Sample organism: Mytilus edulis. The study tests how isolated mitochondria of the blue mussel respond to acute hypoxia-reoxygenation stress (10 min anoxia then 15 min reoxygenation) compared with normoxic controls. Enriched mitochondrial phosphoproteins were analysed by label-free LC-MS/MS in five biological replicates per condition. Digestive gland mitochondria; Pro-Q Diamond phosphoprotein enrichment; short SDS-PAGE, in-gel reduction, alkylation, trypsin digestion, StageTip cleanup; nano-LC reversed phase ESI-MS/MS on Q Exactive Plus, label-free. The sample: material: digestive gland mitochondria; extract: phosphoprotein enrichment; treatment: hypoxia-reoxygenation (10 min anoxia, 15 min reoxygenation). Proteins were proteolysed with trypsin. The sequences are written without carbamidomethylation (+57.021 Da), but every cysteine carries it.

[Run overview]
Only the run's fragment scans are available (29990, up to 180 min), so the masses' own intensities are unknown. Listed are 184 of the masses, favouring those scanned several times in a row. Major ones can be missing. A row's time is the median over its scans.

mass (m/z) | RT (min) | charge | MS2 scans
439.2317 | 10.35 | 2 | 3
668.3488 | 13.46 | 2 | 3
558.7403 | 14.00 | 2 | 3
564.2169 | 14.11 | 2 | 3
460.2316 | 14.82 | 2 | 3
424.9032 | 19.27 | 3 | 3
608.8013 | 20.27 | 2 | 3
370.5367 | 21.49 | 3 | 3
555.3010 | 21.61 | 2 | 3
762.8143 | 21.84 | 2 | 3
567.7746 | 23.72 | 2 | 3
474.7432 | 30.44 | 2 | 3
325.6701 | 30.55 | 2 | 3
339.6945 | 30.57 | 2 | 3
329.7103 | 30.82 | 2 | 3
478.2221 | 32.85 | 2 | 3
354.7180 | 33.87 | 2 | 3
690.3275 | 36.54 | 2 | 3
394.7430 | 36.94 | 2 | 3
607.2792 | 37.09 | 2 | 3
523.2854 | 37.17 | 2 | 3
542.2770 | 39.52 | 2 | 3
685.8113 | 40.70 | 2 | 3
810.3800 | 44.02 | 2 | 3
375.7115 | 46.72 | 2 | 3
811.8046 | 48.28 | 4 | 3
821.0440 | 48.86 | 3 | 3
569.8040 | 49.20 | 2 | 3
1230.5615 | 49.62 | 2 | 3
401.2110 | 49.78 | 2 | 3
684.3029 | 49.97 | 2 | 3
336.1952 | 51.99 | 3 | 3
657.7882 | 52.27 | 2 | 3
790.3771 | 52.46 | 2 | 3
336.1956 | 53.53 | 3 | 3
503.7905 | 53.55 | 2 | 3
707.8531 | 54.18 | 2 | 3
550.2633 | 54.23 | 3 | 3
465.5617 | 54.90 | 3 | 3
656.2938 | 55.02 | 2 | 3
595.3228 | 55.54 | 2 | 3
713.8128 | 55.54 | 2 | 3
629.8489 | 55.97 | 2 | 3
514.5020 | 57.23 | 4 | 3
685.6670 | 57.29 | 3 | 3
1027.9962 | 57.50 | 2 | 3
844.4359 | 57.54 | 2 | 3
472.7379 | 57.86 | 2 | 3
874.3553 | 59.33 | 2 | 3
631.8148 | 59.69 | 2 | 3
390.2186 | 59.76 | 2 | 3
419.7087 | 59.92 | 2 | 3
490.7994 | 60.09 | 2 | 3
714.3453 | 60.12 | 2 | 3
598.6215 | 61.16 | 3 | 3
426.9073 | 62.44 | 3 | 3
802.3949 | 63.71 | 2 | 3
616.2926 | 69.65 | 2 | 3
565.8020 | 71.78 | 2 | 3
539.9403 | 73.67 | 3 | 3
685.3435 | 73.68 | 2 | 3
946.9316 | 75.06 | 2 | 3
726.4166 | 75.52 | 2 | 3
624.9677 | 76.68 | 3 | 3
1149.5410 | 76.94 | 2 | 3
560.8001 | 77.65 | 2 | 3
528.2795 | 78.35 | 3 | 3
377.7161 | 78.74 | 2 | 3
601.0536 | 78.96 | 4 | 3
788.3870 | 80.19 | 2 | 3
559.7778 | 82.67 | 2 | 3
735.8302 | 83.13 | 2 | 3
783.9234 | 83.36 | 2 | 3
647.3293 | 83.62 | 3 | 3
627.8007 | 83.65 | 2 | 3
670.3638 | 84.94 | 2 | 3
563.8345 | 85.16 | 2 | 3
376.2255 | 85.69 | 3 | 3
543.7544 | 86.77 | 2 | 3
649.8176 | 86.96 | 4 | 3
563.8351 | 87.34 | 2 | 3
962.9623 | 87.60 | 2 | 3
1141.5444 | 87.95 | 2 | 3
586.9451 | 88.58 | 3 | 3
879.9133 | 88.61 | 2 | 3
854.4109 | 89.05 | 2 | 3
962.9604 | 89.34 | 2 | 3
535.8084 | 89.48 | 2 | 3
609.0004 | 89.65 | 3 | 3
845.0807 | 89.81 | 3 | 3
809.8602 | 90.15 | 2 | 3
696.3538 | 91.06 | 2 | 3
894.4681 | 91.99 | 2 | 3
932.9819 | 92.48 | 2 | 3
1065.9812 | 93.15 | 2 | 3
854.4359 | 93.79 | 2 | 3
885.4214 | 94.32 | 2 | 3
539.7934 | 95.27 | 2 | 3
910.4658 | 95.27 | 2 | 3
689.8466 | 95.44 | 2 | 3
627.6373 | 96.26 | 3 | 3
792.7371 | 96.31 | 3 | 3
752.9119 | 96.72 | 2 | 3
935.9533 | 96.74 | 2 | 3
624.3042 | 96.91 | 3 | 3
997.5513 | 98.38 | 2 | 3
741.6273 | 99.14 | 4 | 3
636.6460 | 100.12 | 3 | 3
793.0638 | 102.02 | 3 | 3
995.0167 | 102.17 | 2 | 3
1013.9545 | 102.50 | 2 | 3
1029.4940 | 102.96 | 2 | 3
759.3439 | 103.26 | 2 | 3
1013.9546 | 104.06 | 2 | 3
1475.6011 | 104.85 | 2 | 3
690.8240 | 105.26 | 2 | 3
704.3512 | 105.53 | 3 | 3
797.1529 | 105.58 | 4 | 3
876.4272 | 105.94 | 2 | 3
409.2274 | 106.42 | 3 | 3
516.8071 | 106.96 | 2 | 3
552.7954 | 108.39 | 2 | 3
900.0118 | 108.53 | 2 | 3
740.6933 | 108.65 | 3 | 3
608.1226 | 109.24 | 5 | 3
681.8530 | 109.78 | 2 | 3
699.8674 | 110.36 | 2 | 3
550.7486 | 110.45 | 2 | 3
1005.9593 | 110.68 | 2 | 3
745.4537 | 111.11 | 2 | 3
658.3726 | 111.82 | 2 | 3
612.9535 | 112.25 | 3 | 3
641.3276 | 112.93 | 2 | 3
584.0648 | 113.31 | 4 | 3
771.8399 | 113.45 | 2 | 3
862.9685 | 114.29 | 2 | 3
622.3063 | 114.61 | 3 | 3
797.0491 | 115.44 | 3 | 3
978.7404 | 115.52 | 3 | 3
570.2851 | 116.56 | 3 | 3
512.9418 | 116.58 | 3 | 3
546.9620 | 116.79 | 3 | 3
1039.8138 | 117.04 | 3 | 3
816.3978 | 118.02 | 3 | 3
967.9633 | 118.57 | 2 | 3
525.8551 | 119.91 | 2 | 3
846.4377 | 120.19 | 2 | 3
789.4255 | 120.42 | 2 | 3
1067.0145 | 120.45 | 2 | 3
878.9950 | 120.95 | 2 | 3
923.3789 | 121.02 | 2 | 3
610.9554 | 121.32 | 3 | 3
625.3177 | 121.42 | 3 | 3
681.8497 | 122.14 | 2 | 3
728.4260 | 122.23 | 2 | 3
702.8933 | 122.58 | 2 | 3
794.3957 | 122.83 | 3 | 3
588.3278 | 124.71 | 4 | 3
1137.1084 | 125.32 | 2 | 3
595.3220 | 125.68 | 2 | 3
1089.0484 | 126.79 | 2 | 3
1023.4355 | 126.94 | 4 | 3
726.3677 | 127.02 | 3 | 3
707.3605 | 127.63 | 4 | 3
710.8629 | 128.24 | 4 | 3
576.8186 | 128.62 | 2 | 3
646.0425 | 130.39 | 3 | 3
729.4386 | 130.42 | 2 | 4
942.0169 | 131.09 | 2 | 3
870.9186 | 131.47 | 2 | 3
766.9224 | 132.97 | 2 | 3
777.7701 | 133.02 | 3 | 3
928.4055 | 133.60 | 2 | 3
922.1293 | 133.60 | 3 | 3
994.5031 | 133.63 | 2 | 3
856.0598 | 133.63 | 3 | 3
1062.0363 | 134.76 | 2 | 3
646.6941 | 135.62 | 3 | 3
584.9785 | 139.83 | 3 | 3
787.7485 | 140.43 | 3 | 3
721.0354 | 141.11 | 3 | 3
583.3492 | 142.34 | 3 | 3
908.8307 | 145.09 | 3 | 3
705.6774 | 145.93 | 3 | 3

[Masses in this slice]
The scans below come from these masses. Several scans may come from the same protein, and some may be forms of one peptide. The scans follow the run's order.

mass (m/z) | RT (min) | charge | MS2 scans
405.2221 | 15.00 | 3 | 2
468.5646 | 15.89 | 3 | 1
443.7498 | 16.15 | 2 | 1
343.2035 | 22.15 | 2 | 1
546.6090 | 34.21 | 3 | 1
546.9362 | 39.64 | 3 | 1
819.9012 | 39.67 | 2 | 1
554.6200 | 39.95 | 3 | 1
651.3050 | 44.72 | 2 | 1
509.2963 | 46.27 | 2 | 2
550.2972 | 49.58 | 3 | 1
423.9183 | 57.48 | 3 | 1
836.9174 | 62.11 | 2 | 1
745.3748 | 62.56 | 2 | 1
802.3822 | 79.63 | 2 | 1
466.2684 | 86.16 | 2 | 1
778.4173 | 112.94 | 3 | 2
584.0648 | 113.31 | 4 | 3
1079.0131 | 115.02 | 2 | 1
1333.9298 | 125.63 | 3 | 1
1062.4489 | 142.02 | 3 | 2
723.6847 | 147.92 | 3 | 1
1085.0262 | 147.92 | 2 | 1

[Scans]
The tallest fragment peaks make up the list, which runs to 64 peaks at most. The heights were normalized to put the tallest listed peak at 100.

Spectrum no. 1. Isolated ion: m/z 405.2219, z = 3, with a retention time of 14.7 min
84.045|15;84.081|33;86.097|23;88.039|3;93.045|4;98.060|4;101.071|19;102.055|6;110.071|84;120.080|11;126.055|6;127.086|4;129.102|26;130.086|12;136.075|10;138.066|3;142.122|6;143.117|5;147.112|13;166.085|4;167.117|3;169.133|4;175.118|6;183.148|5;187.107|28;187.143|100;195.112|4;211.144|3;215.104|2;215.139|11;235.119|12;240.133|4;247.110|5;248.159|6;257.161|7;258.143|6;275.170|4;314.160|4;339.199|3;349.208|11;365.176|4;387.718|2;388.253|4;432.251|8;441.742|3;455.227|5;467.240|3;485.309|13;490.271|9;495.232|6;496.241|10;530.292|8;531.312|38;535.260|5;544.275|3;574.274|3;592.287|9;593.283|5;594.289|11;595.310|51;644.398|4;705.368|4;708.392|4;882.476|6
Best candidate: HPPPYHPLQK (near certain)
Peak identities: imm Q-NH3 84.045 | imm K-NH3 84.081 | imm L/I 86.097 | imm Q 101.071 | imm H 110.071 | y1-H2O 129.102 | y1-NH3 130.086 | imm Y 136.075 | y1 147.112 | b2 235.119 | y2-H2O 257.161 | y2-NH3 258.143 | y2 275.170 | b3-H2O 314.160 | b6++ 365.176 | y3 388.253 | y7++ 441.742 | PPPY internal 455.227 | y4 485.309 | y8++ 490.271 | PPYH internal 495.232 | y9-NH3++ 530.292 | b5-H2O 574.274 | b5 592.287 | PPYHPL internal 705.368 | y7 882.476

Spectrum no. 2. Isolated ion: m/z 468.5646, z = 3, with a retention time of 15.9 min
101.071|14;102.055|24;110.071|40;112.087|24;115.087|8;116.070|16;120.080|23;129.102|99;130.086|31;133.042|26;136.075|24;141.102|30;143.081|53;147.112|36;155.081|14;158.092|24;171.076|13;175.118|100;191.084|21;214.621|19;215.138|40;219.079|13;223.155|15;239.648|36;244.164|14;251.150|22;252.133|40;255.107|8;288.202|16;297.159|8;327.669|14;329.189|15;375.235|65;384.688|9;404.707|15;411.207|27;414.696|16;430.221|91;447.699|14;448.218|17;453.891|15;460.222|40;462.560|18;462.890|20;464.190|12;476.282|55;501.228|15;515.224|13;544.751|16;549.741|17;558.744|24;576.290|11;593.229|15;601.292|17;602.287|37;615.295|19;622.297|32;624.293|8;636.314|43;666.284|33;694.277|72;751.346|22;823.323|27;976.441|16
Best candidate: DRRPENCTSLR (near certain)
Peak identities: imm E 102.055 | imm R-NH3 112.087 | imm C(cam) 133.042 | y1-NH3 158.092 | y1 175.118 | b3++ 214.621 | b2-NH3 255.107 | y2 288.202 | b5++ 327.669 | y3 375.235 | b6++ 384.688 | b3-NH3 411.207 | y10+++ 430.221 | p-H2O+++ 462.560 | p-NH3+++ 462.890 | y4 476.282 | b8++ 515.224 | b9-H2O++ 549.741 | b9++ 558.744 | b10++ 615.295 | y5 636.314 | b6-NH3 751.346 | y8 976.441

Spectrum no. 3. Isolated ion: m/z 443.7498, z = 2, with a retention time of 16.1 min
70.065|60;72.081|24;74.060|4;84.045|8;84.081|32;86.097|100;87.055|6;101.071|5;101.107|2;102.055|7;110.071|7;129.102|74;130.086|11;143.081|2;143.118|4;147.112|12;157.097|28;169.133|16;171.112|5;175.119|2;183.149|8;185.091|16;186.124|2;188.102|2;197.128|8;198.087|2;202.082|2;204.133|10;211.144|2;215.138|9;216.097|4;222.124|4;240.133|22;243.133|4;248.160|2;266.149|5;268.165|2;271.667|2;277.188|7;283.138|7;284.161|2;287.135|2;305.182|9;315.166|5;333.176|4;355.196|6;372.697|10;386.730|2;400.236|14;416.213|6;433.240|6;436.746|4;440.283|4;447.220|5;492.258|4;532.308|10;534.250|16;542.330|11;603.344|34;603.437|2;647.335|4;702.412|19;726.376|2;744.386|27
Best candidate: unidentified

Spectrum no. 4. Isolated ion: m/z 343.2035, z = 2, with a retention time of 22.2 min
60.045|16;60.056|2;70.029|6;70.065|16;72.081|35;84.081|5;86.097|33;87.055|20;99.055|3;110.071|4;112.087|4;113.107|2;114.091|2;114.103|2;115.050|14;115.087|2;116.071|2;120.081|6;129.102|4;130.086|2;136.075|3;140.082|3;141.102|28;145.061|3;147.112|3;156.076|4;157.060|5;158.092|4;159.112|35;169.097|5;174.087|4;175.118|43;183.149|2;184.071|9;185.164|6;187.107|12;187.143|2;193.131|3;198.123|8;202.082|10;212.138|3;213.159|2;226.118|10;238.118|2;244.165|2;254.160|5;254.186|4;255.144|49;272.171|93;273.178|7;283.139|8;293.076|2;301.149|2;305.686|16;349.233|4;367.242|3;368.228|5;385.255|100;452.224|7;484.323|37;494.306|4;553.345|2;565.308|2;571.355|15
Best candidate: GGSVIPR (near certain)
Peak identities: imm S 60.045 | imm P 70.065 | imm V 72.081 | imm L/I 86.097 | a2 87.055 | imm R-NH3 112.087 | b2 115.050 | GS internal 145.061 | y1-NH3 158.092 | SV-CO internal 159.112 | SV-H2O internal 169.097 | a3 174.087 | y1 175.118 | b3-H2O 184.071 | VI-CO internal 185.164 | SV internal 187.107 | b3 202.082 | VI internal 213.159 | y2-H2O 254.160 | y2-NH3 255.144 | y2 272.171 | b4-H2O 283.139 | b4 301.149 | y6-H2O++ 305.686 | y3-H2O 367.242 | y3-NH3 368.228 | y3 385.255 | y4 484.323 | y5-H2O 553.345 | y5 571.355

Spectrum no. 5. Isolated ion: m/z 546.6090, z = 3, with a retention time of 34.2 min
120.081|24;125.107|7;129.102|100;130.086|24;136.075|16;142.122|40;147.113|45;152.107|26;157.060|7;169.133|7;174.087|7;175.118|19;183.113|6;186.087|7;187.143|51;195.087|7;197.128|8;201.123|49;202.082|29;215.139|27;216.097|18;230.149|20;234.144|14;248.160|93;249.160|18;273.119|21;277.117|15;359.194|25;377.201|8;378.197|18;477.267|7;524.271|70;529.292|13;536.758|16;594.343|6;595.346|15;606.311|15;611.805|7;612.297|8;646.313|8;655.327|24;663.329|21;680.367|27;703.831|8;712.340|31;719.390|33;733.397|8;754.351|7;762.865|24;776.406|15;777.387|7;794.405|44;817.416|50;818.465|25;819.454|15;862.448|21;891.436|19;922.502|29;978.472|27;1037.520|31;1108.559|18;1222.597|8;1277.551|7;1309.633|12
Best candidate: LTNSNADKNGVFETK (near certain)
Peak identities: imm F 120.081 | y1-H2O 129.102 | y1-NH3 130.086 | y1 147.113 | NS-CO internal 174.087 | NA internal 186.087 | a2 187.143 | b2-H2O 197.128 | NS internal 202.082 | b2 215.139 | TN internal 216.097 | y2-H2O 230.149 | y2 248.160 | SNA internal 273.119 | FE internal 277.117 | y3-H2O 359.194 | y3 377.201 | y4 524.271 | y5-NH3 606.311 | y11++ 611.805 | y12-H2O++ 646.313 | y12++ 655.327 | y6-NH3 663.329 | y6 680.367 | y13-NH3++ 703.831 | y13++ 712.340 | y14-NH3++ 754.351 | y14++ 762.865 | y7-NH3 777.387 | y7 794.405 | y8 922.502 | y9 1037.520 | y10 1108.559 | y11 1222.597 | y12 1309.633

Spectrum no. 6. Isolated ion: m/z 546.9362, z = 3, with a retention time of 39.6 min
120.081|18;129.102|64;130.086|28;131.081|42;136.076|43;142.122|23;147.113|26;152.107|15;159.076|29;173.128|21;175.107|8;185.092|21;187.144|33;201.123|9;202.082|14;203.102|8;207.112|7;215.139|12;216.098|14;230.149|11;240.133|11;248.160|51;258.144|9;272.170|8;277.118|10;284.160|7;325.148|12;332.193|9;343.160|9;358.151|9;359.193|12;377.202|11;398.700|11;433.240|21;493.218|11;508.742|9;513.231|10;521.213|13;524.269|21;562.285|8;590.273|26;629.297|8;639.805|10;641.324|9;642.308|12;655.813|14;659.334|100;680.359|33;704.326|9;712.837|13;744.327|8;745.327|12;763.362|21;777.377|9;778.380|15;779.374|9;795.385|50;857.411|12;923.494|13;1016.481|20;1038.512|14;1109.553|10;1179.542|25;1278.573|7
Compared with scan 5, the neutral mass is about 0.98 Da heavier. The peaks in common include that scan's b2, y1, y2, y3, y4 and y6. Moved by the same mass, divided by the ion's charge: that scan's y7 to 795.385, y8 to 923.494, y9 to 1038.512, y10 to 1109.553, y12++ to 655.813.
Best candidate: LTNSNADKN[Deamidated]GVFETK (near certain)
Peak identities: imm F 120.081 | y1-H2O 129.102 | y1-NH3 130.086 | y1 147.113 | a2 187.144 | b2 215.139 | y2-H2O 230.149 | y2 248.160 | y3-H2O 359.193 | y3 377.202 | b10++ 508.742 | b5-NH3 513.231 | y4 524.269 | y12++ 655.813 | y6 680.359 | y13-NH3++ 704.326 | y13++ 712.837 | y14++ 763.362 | y7-H2O 777.377 | y7 795.385 | y8 923.494 | b10 1016.481 | y9 1038.512 | y10 1109.553

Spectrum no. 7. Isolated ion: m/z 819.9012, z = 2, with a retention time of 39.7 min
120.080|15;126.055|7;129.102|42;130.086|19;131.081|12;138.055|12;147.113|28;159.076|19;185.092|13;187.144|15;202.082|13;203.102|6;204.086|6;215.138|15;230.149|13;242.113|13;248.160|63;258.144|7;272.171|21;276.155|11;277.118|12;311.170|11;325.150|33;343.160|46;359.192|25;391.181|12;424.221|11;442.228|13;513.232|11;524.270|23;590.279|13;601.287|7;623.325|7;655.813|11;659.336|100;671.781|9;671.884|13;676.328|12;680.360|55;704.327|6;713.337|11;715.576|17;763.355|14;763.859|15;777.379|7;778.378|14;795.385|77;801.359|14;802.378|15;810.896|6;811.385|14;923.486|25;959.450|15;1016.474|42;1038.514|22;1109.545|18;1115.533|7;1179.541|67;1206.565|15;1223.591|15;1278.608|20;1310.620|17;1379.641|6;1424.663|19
Same neutral mass as scan 6, at another charge and at about the same time. Recurring here: scan 6's y4, y6, y7, y8, y9, y10, y12++ and y14++.
Best candidate: LTNSNADKN[Deamidated]GVFETK (near certain)
Peak identities: imm F 120.080 | y1-H2O 129.102 | y1-NH3 130.086 | y1 147.113 | a2 187.144 | NS internal 202.082 | b2 215.138 | y2-H2O 230.149 | y2 248.160 | FE internal 277.118 | b3-H2O 311.170 | y3-H2O 359.192 | b5-NH3 513.232 | y4 524.270 | b6 601.287 | y12++ 655.813 | y6 680.360 | y13-NH3++ 704.327 | y14++ 763.355 | y14++ isotope 763.859 | y7-H2O 777.379 | y7 795.385 | p-H2O++ 810.896 | p-NH3++ 811.385 | y8 923.486 | b9 959.450 | b10 1016.474 | y9 1038.514 | y10 1109.545 | b11 1115.533 | y11-NH3 1206.565 | y11 1223.591 | y12 1310.620 | y13 1424.663

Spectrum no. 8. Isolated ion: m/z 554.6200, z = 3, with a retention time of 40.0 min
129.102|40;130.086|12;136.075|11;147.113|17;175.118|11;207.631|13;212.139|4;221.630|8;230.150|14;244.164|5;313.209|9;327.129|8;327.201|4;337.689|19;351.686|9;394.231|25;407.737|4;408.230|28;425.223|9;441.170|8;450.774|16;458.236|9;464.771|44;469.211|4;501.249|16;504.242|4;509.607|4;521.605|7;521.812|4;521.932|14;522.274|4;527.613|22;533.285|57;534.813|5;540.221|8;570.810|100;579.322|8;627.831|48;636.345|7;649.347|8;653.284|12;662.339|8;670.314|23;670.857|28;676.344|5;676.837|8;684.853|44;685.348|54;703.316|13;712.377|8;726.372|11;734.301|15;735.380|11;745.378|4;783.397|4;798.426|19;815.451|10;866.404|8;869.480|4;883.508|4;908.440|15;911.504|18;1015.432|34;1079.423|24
Best candidate: RREPYLLPDNNM[Oxidation]K (near certain)
Peak identities: y1-H2O 129.102 | y1-NH3 130.086 | imm Y 136.075 | y1 147.113 | b3++ 221.630 | y2-CH4SO 230.150 | b2 313.209 | PDN internal 327.129 | b5++ 351.686 | b6++ 408.230 | b3-NH3 425.223 | PDNN internal 441.170 | y4-CH4SO 458.236 | b7++ 464.771 | b4-NH3 522.274 | p-CH4SO+++ 533.285 | b9++ 570.810 | b10++ 627.831 | y6-CH4SO 670.314 | b11-NH3++ 676.344 | b11++ 684.853 | y7-CH4SO 783.397 | b6-NH3 798.426 | b6 815.451 | b7-NH3 911.504

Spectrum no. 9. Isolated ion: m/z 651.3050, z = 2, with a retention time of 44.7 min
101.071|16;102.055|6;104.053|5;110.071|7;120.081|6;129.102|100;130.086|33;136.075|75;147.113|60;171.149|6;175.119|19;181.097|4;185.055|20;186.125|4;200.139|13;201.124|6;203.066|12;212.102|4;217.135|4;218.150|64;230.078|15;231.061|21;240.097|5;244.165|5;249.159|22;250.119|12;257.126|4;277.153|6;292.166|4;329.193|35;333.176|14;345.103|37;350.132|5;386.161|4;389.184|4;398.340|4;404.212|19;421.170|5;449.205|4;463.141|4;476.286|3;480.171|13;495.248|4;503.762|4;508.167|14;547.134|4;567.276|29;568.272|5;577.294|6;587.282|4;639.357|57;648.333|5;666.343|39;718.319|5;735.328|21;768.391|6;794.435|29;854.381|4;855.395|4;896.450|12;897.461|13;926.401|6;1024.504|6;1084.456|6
Best candidate: DDNYKVYADAK (near certain)
Peak identities: y1-H2O 129.102 | y1-NH3 130.086 | imm Y 136.075 | y1 147.113 | y2-H2O 200.139 | y2-NH3 201.124 | a2 203.066 | y2 218.150 | DN internal 230.078 | b2 231.061 | YK internal 292.166 | y3 333.176 | b3 345.103 | YAD internal 350.132 | y4 404.212 | YADA internal 421.170 | VYAD internal 449.205 | a4 480.171 | b4 508.167 | y5 567.276 | y6-H2O 648.333 | y6 666.343 | b6 735.328 | y7 794.435 | b9 1084.456

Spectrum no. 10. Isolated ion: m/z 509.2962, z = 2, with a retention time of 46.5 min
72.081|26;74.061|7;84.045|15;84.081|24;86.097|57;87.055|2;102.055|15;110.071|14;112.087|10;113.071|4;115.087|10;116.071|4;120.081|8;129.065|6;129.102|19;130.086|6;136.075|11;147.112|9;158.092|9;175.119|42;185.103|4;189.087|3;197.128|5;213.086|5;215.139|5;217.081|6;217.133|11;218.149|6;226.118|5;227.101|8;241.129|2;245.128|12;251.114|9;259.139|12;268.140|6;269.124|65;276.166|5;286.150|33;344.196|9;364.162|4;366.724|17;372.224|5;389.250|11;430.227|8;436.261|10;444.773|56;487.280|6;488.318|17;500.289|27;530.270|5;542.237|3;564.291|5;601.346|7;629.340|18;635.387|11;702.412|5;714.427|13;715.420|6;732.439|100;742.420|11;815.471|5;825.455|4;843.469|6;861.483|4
Best candidate: ERPFVLTR (near certain)
Peak identities: imm V 72.081 | imm T 74.061 | imm E-H2O 84.045 | imm L/I 86.097 | a1 102.055 | imm R-NH3 112.087 | imm F 120.081 | y1-NH3 158.092 | y1 175.119 | LT-H2O internal 197.128 | LT internal 215.139 | PF-CO internal 217.133 | PF internal 245.128 | y2-NH3 259.139 | b2-H2O 268.140 | b2-NH3 269.124 | y2 276.166 | b2 286.150 | PFV internal 344.196 | y6++ 366.724 | y3-NH3 372.224 | y3 389.250 | y7-NH3++ 436.261 | y7++ 444.773 | y4 488.318 | p-H2O++ 500.289 | b4 530.270 | a5 601.346 | b5 629.340 | y5 635.387 | y6-H2O 714.427 | y6 732.439 | b6 742.420 | a7 815.471 | b7-H2O 825.455 | b7 843.469

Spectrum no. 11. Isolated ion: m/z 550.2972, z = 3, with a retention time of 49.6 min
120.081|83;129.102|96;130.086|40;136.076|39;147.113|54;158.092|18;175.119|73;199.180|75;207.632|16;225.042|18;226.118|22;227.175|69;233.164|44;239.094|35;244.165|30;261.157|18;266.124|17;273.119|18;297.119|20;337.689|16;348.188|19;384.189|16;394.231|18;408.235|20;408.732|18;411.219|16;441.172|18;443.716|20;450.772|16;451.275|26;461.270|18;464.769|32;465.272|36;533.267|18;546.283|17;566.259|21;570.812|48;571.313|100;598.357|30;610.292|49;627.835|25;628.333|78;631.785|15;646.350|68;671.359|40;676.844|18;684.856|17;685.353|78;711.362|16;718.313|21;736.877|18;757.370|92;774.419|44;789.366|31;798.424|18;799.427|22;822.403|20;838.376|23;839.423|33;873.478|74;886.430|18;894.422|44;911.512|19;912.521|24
Best candidate: RREPYLLPDNNMK via the M+3 peak (very likely)
Peak identities: y1-H2O 129.102 | y1-NH3 130.086 | imm Y 136.076 | y1 147.113 | b6++ 408.235 | b7++ 464.769 | b7++ isotope 465.272 | b9++ 570.812 | b9++ isotope 571.313 | b10++ 627.835 | b10++ isotope 628.333 | b11++ 684.856 | b5-NH3 685.353 | y6 718.313 | y12-NH3++ 736.877 | b6-NH3 798.424 | b6-NH3 isotope 799.427 | b7-NH3 911.512 | b7-NH3 isotope 912.521

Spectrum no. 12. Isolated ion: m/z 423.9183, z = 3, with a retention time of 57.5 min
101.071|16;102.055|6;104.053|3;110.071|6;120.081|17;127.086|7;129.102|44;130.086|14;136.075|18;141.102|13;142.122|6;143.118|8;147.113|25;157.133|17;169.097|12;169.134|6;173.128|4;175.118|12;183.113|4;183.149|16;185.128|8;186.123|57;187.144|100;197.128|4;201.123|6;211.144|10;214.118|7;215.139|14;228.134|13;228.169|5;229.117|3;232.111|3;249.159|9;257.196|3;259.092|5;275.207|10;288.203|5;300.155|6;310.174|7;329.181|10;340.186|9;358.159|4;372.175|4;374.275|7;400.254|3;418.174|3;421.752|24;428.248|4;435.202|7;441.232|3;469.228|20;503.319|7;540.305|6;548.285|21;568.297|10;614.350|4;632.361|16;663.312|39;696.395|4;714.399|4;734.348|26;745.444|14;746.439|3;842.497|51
Best candidate: TLNVPLEEVKK (near certain)
Peak identities: imm E 102.055 | y1-H2O 129.102 | y1-NH3 130.086 | y1 147.113 | a2 187.144 | b2-H2O 197.128 | b2 215.139 | y2-H2O 257.196 | y2 275.207 | b3 329.181 | PLE internal 340.186 | EEV internal 358.159 | LEE internal 372.175 | y3 374.275 | a4 400.254 | y7++ 421.752 | b4 428.248 | PLEE internal 469.228 | y4 503.319 | PLEEV internal 568.297 | y5-H2O 614.350 | y5 632.361 | PLEEVK internal 696.395 | y6 745.444 | y7 842.497

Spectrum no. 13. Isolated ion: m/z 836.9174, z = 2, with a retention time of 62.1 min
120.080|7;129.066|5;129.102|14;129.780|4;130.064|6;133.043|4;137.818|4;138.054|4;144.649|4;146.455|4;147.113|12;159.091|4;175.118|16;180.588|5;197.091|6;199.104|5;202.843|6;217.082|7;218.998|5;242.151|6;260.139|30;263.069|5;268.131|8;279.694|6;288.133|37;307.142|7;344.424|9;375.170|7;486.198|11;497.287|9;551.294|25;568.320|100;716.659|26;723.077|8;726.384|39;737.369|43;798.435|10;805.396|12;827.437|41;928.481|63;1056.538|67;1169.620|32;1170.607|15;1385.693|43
Best candidate: TWSEIQTTGTPPAQR (near certain)
Peak identities: imm W 159.091 | y1 175.118 | SE internal 217.082 | IQ internal 242.151 | a2 260.139 | b2 288.133 | b3 375.170 | b4-H2O 486.198 | y5-NH3 551.294 | y5 568.320 | y7 726.384 | y8 827.437 | y9 928.481 | y10 1056.538 | y11 1169.620 | y13 1385.693

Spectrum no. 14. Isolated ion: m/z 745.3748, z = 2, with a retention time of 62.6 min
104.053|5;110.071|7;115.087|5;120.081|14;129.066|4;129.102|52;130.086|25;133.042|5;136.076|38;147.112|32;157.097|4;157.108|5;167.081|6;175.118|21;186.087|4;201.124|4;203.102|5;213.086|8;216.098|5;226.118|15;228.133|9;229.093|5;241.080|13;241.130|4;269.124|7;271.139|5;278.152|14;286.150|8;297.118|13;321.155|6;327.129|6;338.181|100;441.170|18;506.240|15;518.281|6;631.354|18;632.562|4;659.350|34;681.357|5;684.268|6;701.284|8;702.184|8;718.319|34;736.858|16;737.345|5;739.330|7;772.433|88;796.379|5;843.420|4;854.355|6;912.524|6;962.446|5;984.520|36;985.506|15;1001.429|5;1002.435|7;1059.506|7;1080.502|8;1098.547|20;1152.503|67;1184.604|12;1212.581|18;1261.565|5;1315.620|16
Best candidate: REPYLLPDNNMK (near certain)
Peak identities: imm M 104.053 | y1-H2O 129.102 | y1-NH3 130.086 | imm Y 136.076 | y1 147.112 | PD internal 213.086 | NN internal 229.093 | b2-NH3 269.124 | y2 278.152 | b2 286.150 | PDN internal 327.129 | PDNN internal 441.170 | y4 506.240 | a5 631.354 | b5 659.350 | y6-NH3 701.284 | y6 718.319 | p-NH3++ 736.858 | b6 772.433 | b8 984.520 | b9 1098.547 | a10 1184.604 | b10 1212.581 | y11-H2O 1315.620

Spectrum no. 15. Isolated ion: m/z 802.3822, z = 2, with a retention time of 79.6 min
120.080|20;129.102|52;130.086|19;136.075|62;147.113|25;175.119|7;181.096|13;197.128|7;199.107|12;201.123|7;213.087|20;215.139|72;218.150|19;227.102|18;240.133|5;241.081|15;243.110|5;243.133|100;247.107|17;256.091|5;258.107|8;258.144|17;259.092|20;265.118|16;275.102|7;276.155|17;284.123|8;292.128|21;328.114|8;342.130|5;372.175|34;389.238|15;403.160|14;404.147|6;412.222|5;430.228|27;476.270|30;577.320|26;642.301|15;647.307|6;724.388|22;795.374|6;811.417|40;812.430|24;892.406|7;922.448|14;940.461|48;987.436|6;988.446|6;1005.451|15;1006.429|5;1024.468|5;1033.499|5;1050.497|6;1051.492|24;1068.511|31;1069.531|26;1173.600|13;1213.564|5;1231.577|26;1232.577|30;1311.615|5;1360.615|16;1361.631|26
Best candidate: unknown

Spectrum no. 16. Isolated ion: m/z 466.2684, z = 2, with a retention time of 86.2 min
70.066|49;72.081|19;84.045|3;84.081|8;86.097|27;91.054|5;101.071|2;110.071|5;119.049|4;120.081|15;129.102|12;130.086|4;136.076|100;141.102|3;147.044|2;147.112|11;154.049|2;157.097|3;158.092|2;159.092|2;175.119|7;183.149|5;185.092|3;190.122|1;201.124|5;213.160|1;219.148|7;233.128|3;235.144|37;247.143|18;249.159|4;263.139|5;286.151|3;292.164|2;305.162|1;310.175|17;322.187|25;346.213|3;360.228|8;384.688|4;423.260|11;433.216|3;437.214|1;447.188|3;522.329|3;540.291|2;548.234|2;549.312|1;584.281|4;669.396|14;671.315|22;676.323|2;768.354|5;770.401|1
Best candidate: YVFVLYK (near certain)
Peak identities: imm V 72.081 | imm K-NH3 84.081 | imm L/I 86.097 | imm F 120.081 | y1-H2O 129.102 | y1-NH3 130.086 | imm Y 136.076 | y1 147.112 | VL internal 213.160 | VF-CO internal 219.148 | a2 235.144 | VF internal 247.143 | b2 263.139 | y2-H2O 292.164 | y2 310.175 | VFV internal 346.213 | FVL internal 360.228 | y3 423.260 | y4 522.329 | y5 669.396

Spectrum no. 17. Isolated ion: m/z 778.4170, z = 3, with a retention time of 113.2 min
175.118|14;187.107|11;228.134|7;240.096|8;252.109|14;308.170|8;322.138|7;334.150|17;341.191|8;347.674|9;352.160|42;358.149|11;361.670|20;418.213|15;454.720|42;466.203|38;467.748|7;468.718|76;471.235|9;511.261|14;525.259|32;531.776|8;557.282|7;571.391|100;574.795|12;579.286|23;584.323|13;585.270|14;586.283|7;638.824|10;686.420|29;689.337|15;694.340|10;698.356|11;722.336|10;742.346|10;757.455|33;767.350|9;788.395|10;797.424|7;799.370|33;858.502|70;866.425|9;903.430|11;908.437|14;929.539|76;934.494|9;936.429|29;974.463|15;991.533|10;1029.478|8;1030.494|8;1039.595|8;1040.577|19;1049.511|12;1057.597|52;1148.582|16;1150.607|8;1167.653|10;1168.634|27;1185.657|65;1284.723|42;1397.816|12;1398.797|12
Best candidate: DVHNIYGHLVQQATADGLILR (near certain)
Peak identities: y1 175.118 | a2 187.107 | NI internal 228.134 | HN internal 252.109 | GHL internal 308.170 | b3-H2O 334.150 | b3 352.160 | YGH internal 358.149 | b4 466.203 | b8++ 468.718 | IYGH internal 471.235 | b9++ 525.259 | y5 571.391 | b10++ 574.795 | b5 579.286 | y11-H2O++ 584.323 | b11++ 638.824 | y6 686.420 | b12-NH3++ 694.340 | b6 742.346 | y7 757.455 | b7 799.370 | y8 858.502 | a8 908.437 | y9 929.539 | b8 936.429 | y18++ 991.533 | y10-H2O 1039.595 | y10-NH3 1040.577 | b9 1049.511 | y10 1057.597 | b10 1148.582 | y11-H2O 1167.653 | y11-NH3 1168.634 | y11 1185.657 | y12 1284.723 | y13 1397.816

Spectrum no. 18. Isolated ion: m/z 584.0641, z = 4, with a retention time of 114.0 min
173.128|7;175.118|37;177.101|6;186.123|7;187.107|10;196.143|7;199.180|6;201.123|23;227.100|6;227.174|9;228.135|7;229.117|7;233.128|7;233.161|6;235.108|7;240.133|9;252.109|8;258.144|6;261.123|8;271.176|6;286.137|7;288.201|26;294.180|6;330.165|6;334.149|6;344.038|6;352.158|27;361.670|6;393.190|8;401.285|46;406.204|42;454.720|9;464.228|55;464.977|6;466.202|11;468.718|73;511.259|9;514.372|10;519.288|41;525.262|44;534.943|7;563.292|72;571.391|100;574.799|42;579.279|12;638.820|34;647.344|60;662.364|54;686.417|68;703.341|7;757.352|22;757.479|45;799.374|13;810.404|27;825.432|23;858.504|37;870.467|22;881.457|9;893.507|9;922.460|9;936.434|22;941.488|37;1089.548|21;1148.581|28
The same neutral mass as scan 17, at another charge. Shared peaks include that scan's b9++, b10, b10++, b11++, y1, y5, y6 and y8.
Best candidate: DVHNIYGHLVQQATADGLILR (near certain)
Peak identities: y1 175.118 | a2 187.107 | LI-CO internal 199.180 | LI internal 227.174 | NI internal 228.135 | HN internal 252.109 | y2-NH3 271.176 | DGL internal 286.137 | y2 288.201 | b3-H2O 334.149 | b3 352.158 | y3 401.285 | b4 466.202 | b8++ 468.718 | y4 514.372 | b9++ 525.262 | y5 571.391 | b10++ 574.799 | b5 579.279 | b11++ 638.820 | y6 686.417 | b7 799.374 | y8 858.504 | b8 936.434 | b10 1148.581

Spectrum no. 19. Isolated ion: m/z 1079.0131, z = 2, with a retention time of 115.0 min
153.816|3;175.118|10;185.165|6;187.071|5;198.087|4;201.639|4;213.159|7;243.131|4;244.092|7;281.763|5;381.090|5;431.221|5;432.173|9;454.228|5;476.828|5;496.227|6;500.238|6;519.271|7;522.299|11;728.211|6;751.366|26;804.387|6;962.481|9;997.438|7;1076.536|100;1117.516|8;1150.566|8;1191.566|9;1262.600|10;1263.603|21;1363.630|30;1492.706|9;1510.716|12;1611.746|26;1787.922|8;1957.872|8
Best candidate: STNELTFTADPLDNDAIYR via the M+1 peak (near certain)
Peak identities: y1 175.118 | AD internal 187.071 | EL internal 243.131 | NE internal 244.092 | b4 432.173 | y4 522.299 | y6 751.366 | y9 1076.536 | y10 1191.566 | y11 1262.600 | y11 isotope 1263.603 | y12 1363.630 | y13-H2O 1492.706 | y13 1510.716 | y14 1611.746

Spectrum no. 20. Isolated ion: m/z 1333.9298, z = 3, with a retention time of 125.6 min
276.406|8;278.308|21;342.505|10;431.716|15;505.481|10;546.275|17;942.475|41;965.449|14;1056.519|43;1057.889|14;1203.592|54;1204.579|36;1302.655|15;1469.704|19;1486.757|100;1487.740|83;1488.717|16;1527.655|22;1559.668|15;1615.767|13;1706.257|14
Best candidate: FLLSEYEGSTNDLHTWNDM[Oxidation]N[Deamidated]EPSVFNGPEISFHR (long shot); else FLLSEYEGSTNDLHTWN[Deamidated]DM[Oxidation]NEPSVFNGPEISFHR (long shot); else FLLSEYEGSTN[Deamidated]DLHTWNDM[Oxidation]NEPSVFNGPEISFHR (long shot)
Peak identities for the first candidate: y4 546.275 | y8 942.475 | y9 1056.519 | y10 1203.592 | y11 1302.655 | b13 1469.704 | y13 1486.757 | y27++ 1559.668 | y14 1615.767

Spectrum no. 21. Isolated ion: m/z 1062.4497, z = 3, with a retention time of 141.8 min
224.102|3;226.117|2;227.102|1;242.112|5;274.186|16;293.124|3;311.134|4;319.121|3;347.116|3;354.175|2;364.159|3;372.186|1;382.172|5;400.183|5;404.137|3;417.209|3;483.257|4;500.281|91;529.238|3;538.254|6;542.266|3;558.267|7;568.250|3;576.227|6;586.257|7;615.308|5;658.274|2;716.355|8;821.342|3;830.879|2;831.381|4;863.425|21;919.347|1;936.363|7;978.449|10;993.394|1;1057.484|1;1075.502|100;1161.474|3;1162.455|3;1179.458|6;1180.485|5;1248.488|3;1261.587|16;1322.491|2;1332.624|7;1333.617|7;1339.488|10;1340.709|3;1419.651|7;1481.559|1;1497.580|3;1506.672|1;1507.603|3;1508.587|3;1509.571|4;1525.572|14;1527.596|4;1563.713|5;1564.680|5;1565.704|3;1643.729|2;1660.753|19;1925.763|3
Best candidate: NKDGNEYDGWCWPGSSAWPDFTDPEVR (near certain)
Peak identities: PGS-H2O internal 224.102 | b2-NH3 226.117 | PE internal 227.102 | PGS internal 242.112 | y2 274.186 | WC-CO internal 319.121 | WC internal 347.116 | PGSSA internal 400.183 | GWC internal 404.137 | y4-NH3 483.257 | y4 500.281 | b5 529.238 | y9++ 538.254 | PDFTD internal 576.227 | PGSSAW internal 586.257 | y5 615.308 | b6 658.274 | y6 716.355 | b7 821.342 | y15++ 830.879 | y15++ isotope 831.381 | y7 863.425 | b8-NH3 919.347 | b8 936.363 | y8 978.449 | b9 993.394 | y9-H2O 1057.484 | y9 1075.502 | b10-H2O 1161.474 | b10-NH3 1162.455 | b10 1179.458 | y10 1261.587 | b11-NH3 1322.491 | y11 1332.624 | y11 isotope 1333.617 | b11 1339.488 | y12 1419.651 | b26-NH3++ 1497.580 | y13 1506.672 | b12 1525.572 | y14 1563.713 | y15-NH3 1643.729 | y15 1660.753

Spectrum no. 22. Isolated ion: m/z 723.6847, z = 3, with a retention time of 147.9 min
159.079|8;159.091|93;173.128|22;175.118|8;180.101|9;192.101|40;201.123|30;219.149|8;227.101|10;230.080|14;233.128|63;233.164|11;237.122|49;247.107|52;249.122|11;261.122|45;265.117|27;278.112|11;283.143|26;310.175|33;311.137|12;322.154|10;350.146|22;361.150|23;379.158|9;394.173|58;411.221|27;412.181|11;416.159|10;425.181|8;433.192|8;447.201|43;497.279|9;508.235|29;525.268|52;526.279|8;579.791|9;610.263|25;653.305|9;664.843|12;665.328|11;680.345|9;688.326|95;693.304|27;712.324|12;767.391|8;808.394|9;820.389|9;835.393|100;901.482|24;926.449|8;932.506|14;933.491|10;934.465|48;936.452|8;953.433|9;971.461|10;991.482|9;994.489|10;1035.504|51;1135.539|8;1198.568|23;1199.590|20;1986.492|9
Best candidate: YTFLPYWYTVFYNTYK (near certain)
Peak identities: imm W 159.091 | TV-CO internal 173.128 | TV internal 201.123 | PY-CO internal 233.128 | a2 237.122 | b2-H2O 247.107 | TF internal 249.122 | PY internal 261.122 | b2 265.117 | YN internal 278.112 | FY-CO internal 283.143 | y2 310.175 | FY internal 311.137 | YW-CO internal 322.154 | YW internal 350.146 | YNT-H2O internal 361.150 | YNT internal 379.158 | b3-H2O 394.173 | y3 411.221 | b3 412.181 | FYN internal 425.181 | PYW internal 447.201 | y4-NH3 508.235 | b4 525.268 | PYWY internal 610.263 | y5 688.326 | y6 835.393 | y7 934.465 | b7 971.461 | y15-H2O++ 994.489 | y8 1035.504 | y9 1198.568

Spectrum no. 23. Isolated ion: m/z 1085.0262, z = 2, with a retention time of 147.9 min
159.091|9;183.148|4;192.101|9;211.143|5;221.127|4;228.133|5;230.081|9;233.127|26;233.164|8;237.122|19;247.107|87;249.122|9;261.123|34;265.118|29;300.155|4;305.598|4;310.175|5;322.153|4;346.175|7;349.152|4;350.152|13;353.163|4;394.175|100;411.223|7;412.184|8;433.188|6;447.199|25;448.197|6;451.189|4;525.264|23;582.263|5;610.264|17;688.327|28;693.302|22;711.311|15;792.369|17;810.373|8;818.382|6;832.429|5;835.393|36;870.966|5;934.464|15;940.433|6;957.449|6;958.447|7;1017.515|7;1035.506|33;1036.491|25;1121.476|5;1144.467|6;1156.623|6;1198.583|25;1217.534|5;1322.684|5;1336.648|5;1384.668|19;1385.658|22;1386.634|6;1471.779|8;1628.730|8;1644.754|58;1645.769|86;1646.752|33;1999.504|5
Same neutral mass as scan 22, at another charge and at about the same time. Recurring here: scan 22's b4, y2, y3, y5, y6, y7, y8 and y9.
Best candidate: YTFLPYWYTVFYNTYK (near certain)
Peak identities: imm W 159.091 | LP-CO internal 183.148 | LP internal 211.143 | TF-CO internal 221.127 | PY-CO internal 233.127 | a2 237.122 | b2-H2O 247.107 | TF internal 249.122 | PY internal 261.123 | b2 265.118 | y2 310.175 | b3-H2O 394.175 | y3 411.223 | b3 412.184 | PYW internal 447.199 | b4 525.264 | PYWY internal 610.264 | y5 688.327 | PYWYT internal 711.311 | PYWYTV internal 810.373 | y6 835.393 | y7 934.464 | y8-H2O 1017.515 | y8 1035.506 | y9 1198.583 | y10 1384.668 | b12 1644.754 | b12 isotope 1645.769

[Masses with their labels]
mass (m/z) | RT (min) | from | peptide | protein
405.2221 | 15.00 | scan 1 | HPPPYHPLQK | Large ribosomal subunit protein mL38 (A0A8S3UYT4)
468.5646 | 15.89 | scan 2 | DRRPENCTSLR | Large ribosomal subunit protein mL38 (A0A8S3UYT4)
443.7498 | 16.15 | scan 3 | unknown | -
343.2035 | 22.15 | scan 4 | GGSVIPR | Glucosidase II subunit alpha (A0A8S3QER1)
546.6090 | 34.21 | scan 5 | LTNSNADKNGVFETK | Glucosidase II subunit alpha (A0A8S3QER1)
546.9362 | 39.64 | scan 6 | LTNSNADKN[Deamidated]GVFETK | Glucosidase II subunit alpha (A0A8S3QER1)
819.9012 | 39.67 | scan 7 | LTNSNADKN[Deamidated]GVFETK | Glucosidase II subunit alpha (A0A8S3QER1)
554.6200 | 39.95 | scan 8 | RREPYLLPDNNM[Oxidation]K | Glucosidase II subunit alpha (A0A8S3QER1)
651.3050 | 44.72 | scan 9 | DDNYKVYADAK | Glucosidase II subunit alpha (A0A8S3QER1)
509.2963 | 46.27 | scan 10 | ERPFVLTR | Glucosidase II subunit alpha (A0A8S3QER1)
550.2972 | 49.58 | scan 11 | RREPYLLPDNNMK via the M+3 peak | Glucosidase II subunit alpha (A0A8S3QER1)
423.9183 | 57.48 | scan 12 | TLNVPLEEVKK | Large ribosomal subunit protein mL38 (A0A8S3UYT4)
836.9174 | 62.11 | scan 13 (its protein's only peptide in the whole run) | TWSEIQTTGTPPAQR | Uncharacterized protein (A0A8S3TYD8) (rests on one peptide)
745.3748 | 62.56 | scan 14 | REPYLLPDNNMK | Glucosidase II subunit alpha (A0A8S3QER1)
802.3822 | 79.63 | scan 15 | unknown | -
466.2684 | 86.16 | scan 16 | YVFVLYK | Large ribosomal subunit protein mL38 (A0A8S3UYT4)
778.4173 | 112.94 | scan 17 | DVHNIYGHLVQQATADGLILR | Glucosidase II subunit alpha (A0A8S3QER1)
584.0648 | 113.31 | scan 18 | DVHNIYGHLVQQATADGLILR | Glucosidase II subunit alpha (A0A8S3QER1)
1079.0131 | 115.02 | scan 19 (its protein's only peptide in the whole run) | STNELTFTADPLDNDAIYR via the M+1 peak | Ig-like domain-containing protein (A0A8S3VH54) (rests on one peptide)
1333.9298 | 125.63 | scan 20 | FLLSEYEGSTNDLHTWNDM[Oxidation]N[Deamidated]EPSVFNGPEISFHR (uncertain) | Glucosidase II subunit alpha (A0A8S3QER1)
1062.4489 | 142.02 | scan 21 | NKDGNEYDGWCWPGSSAWPDFTDPEVR | Glucosidase II subunit alpha (A0A8S3QER1)
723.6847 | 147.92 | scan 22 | YTFLPYWYTVFYNTYK | Glucosidase II subunit alpha (A0A8S3QER1)
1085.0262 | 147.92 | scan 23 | YTFLPYWYTVFYNTYK | Glucosidase II subunit alpha (A0A8S3QER1)

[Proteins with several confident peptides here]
- Scans 1, 2, 12 and 16: 4 peptides of Large ribosomal subunit protein mL38 (MEDL_59263, A0A8S3UYT4). These scans cover residues 95-105, 236-242, 252-262 and 314-323 of its 408 residues.
- Scans 4, 5, 6, 7, 8, 9, 10, 11, 14, 17, 18, 20, 21, 22 and 23: 10 peptides of Glucosidase II subunit alpha (MEDL_10364, A0A8S3QER1). These scans cover residues 445-455, 463-489, 496-529, 541-561, 566-573, 654-666, 676-691, 766-772 and 831-845 of its 903 residues.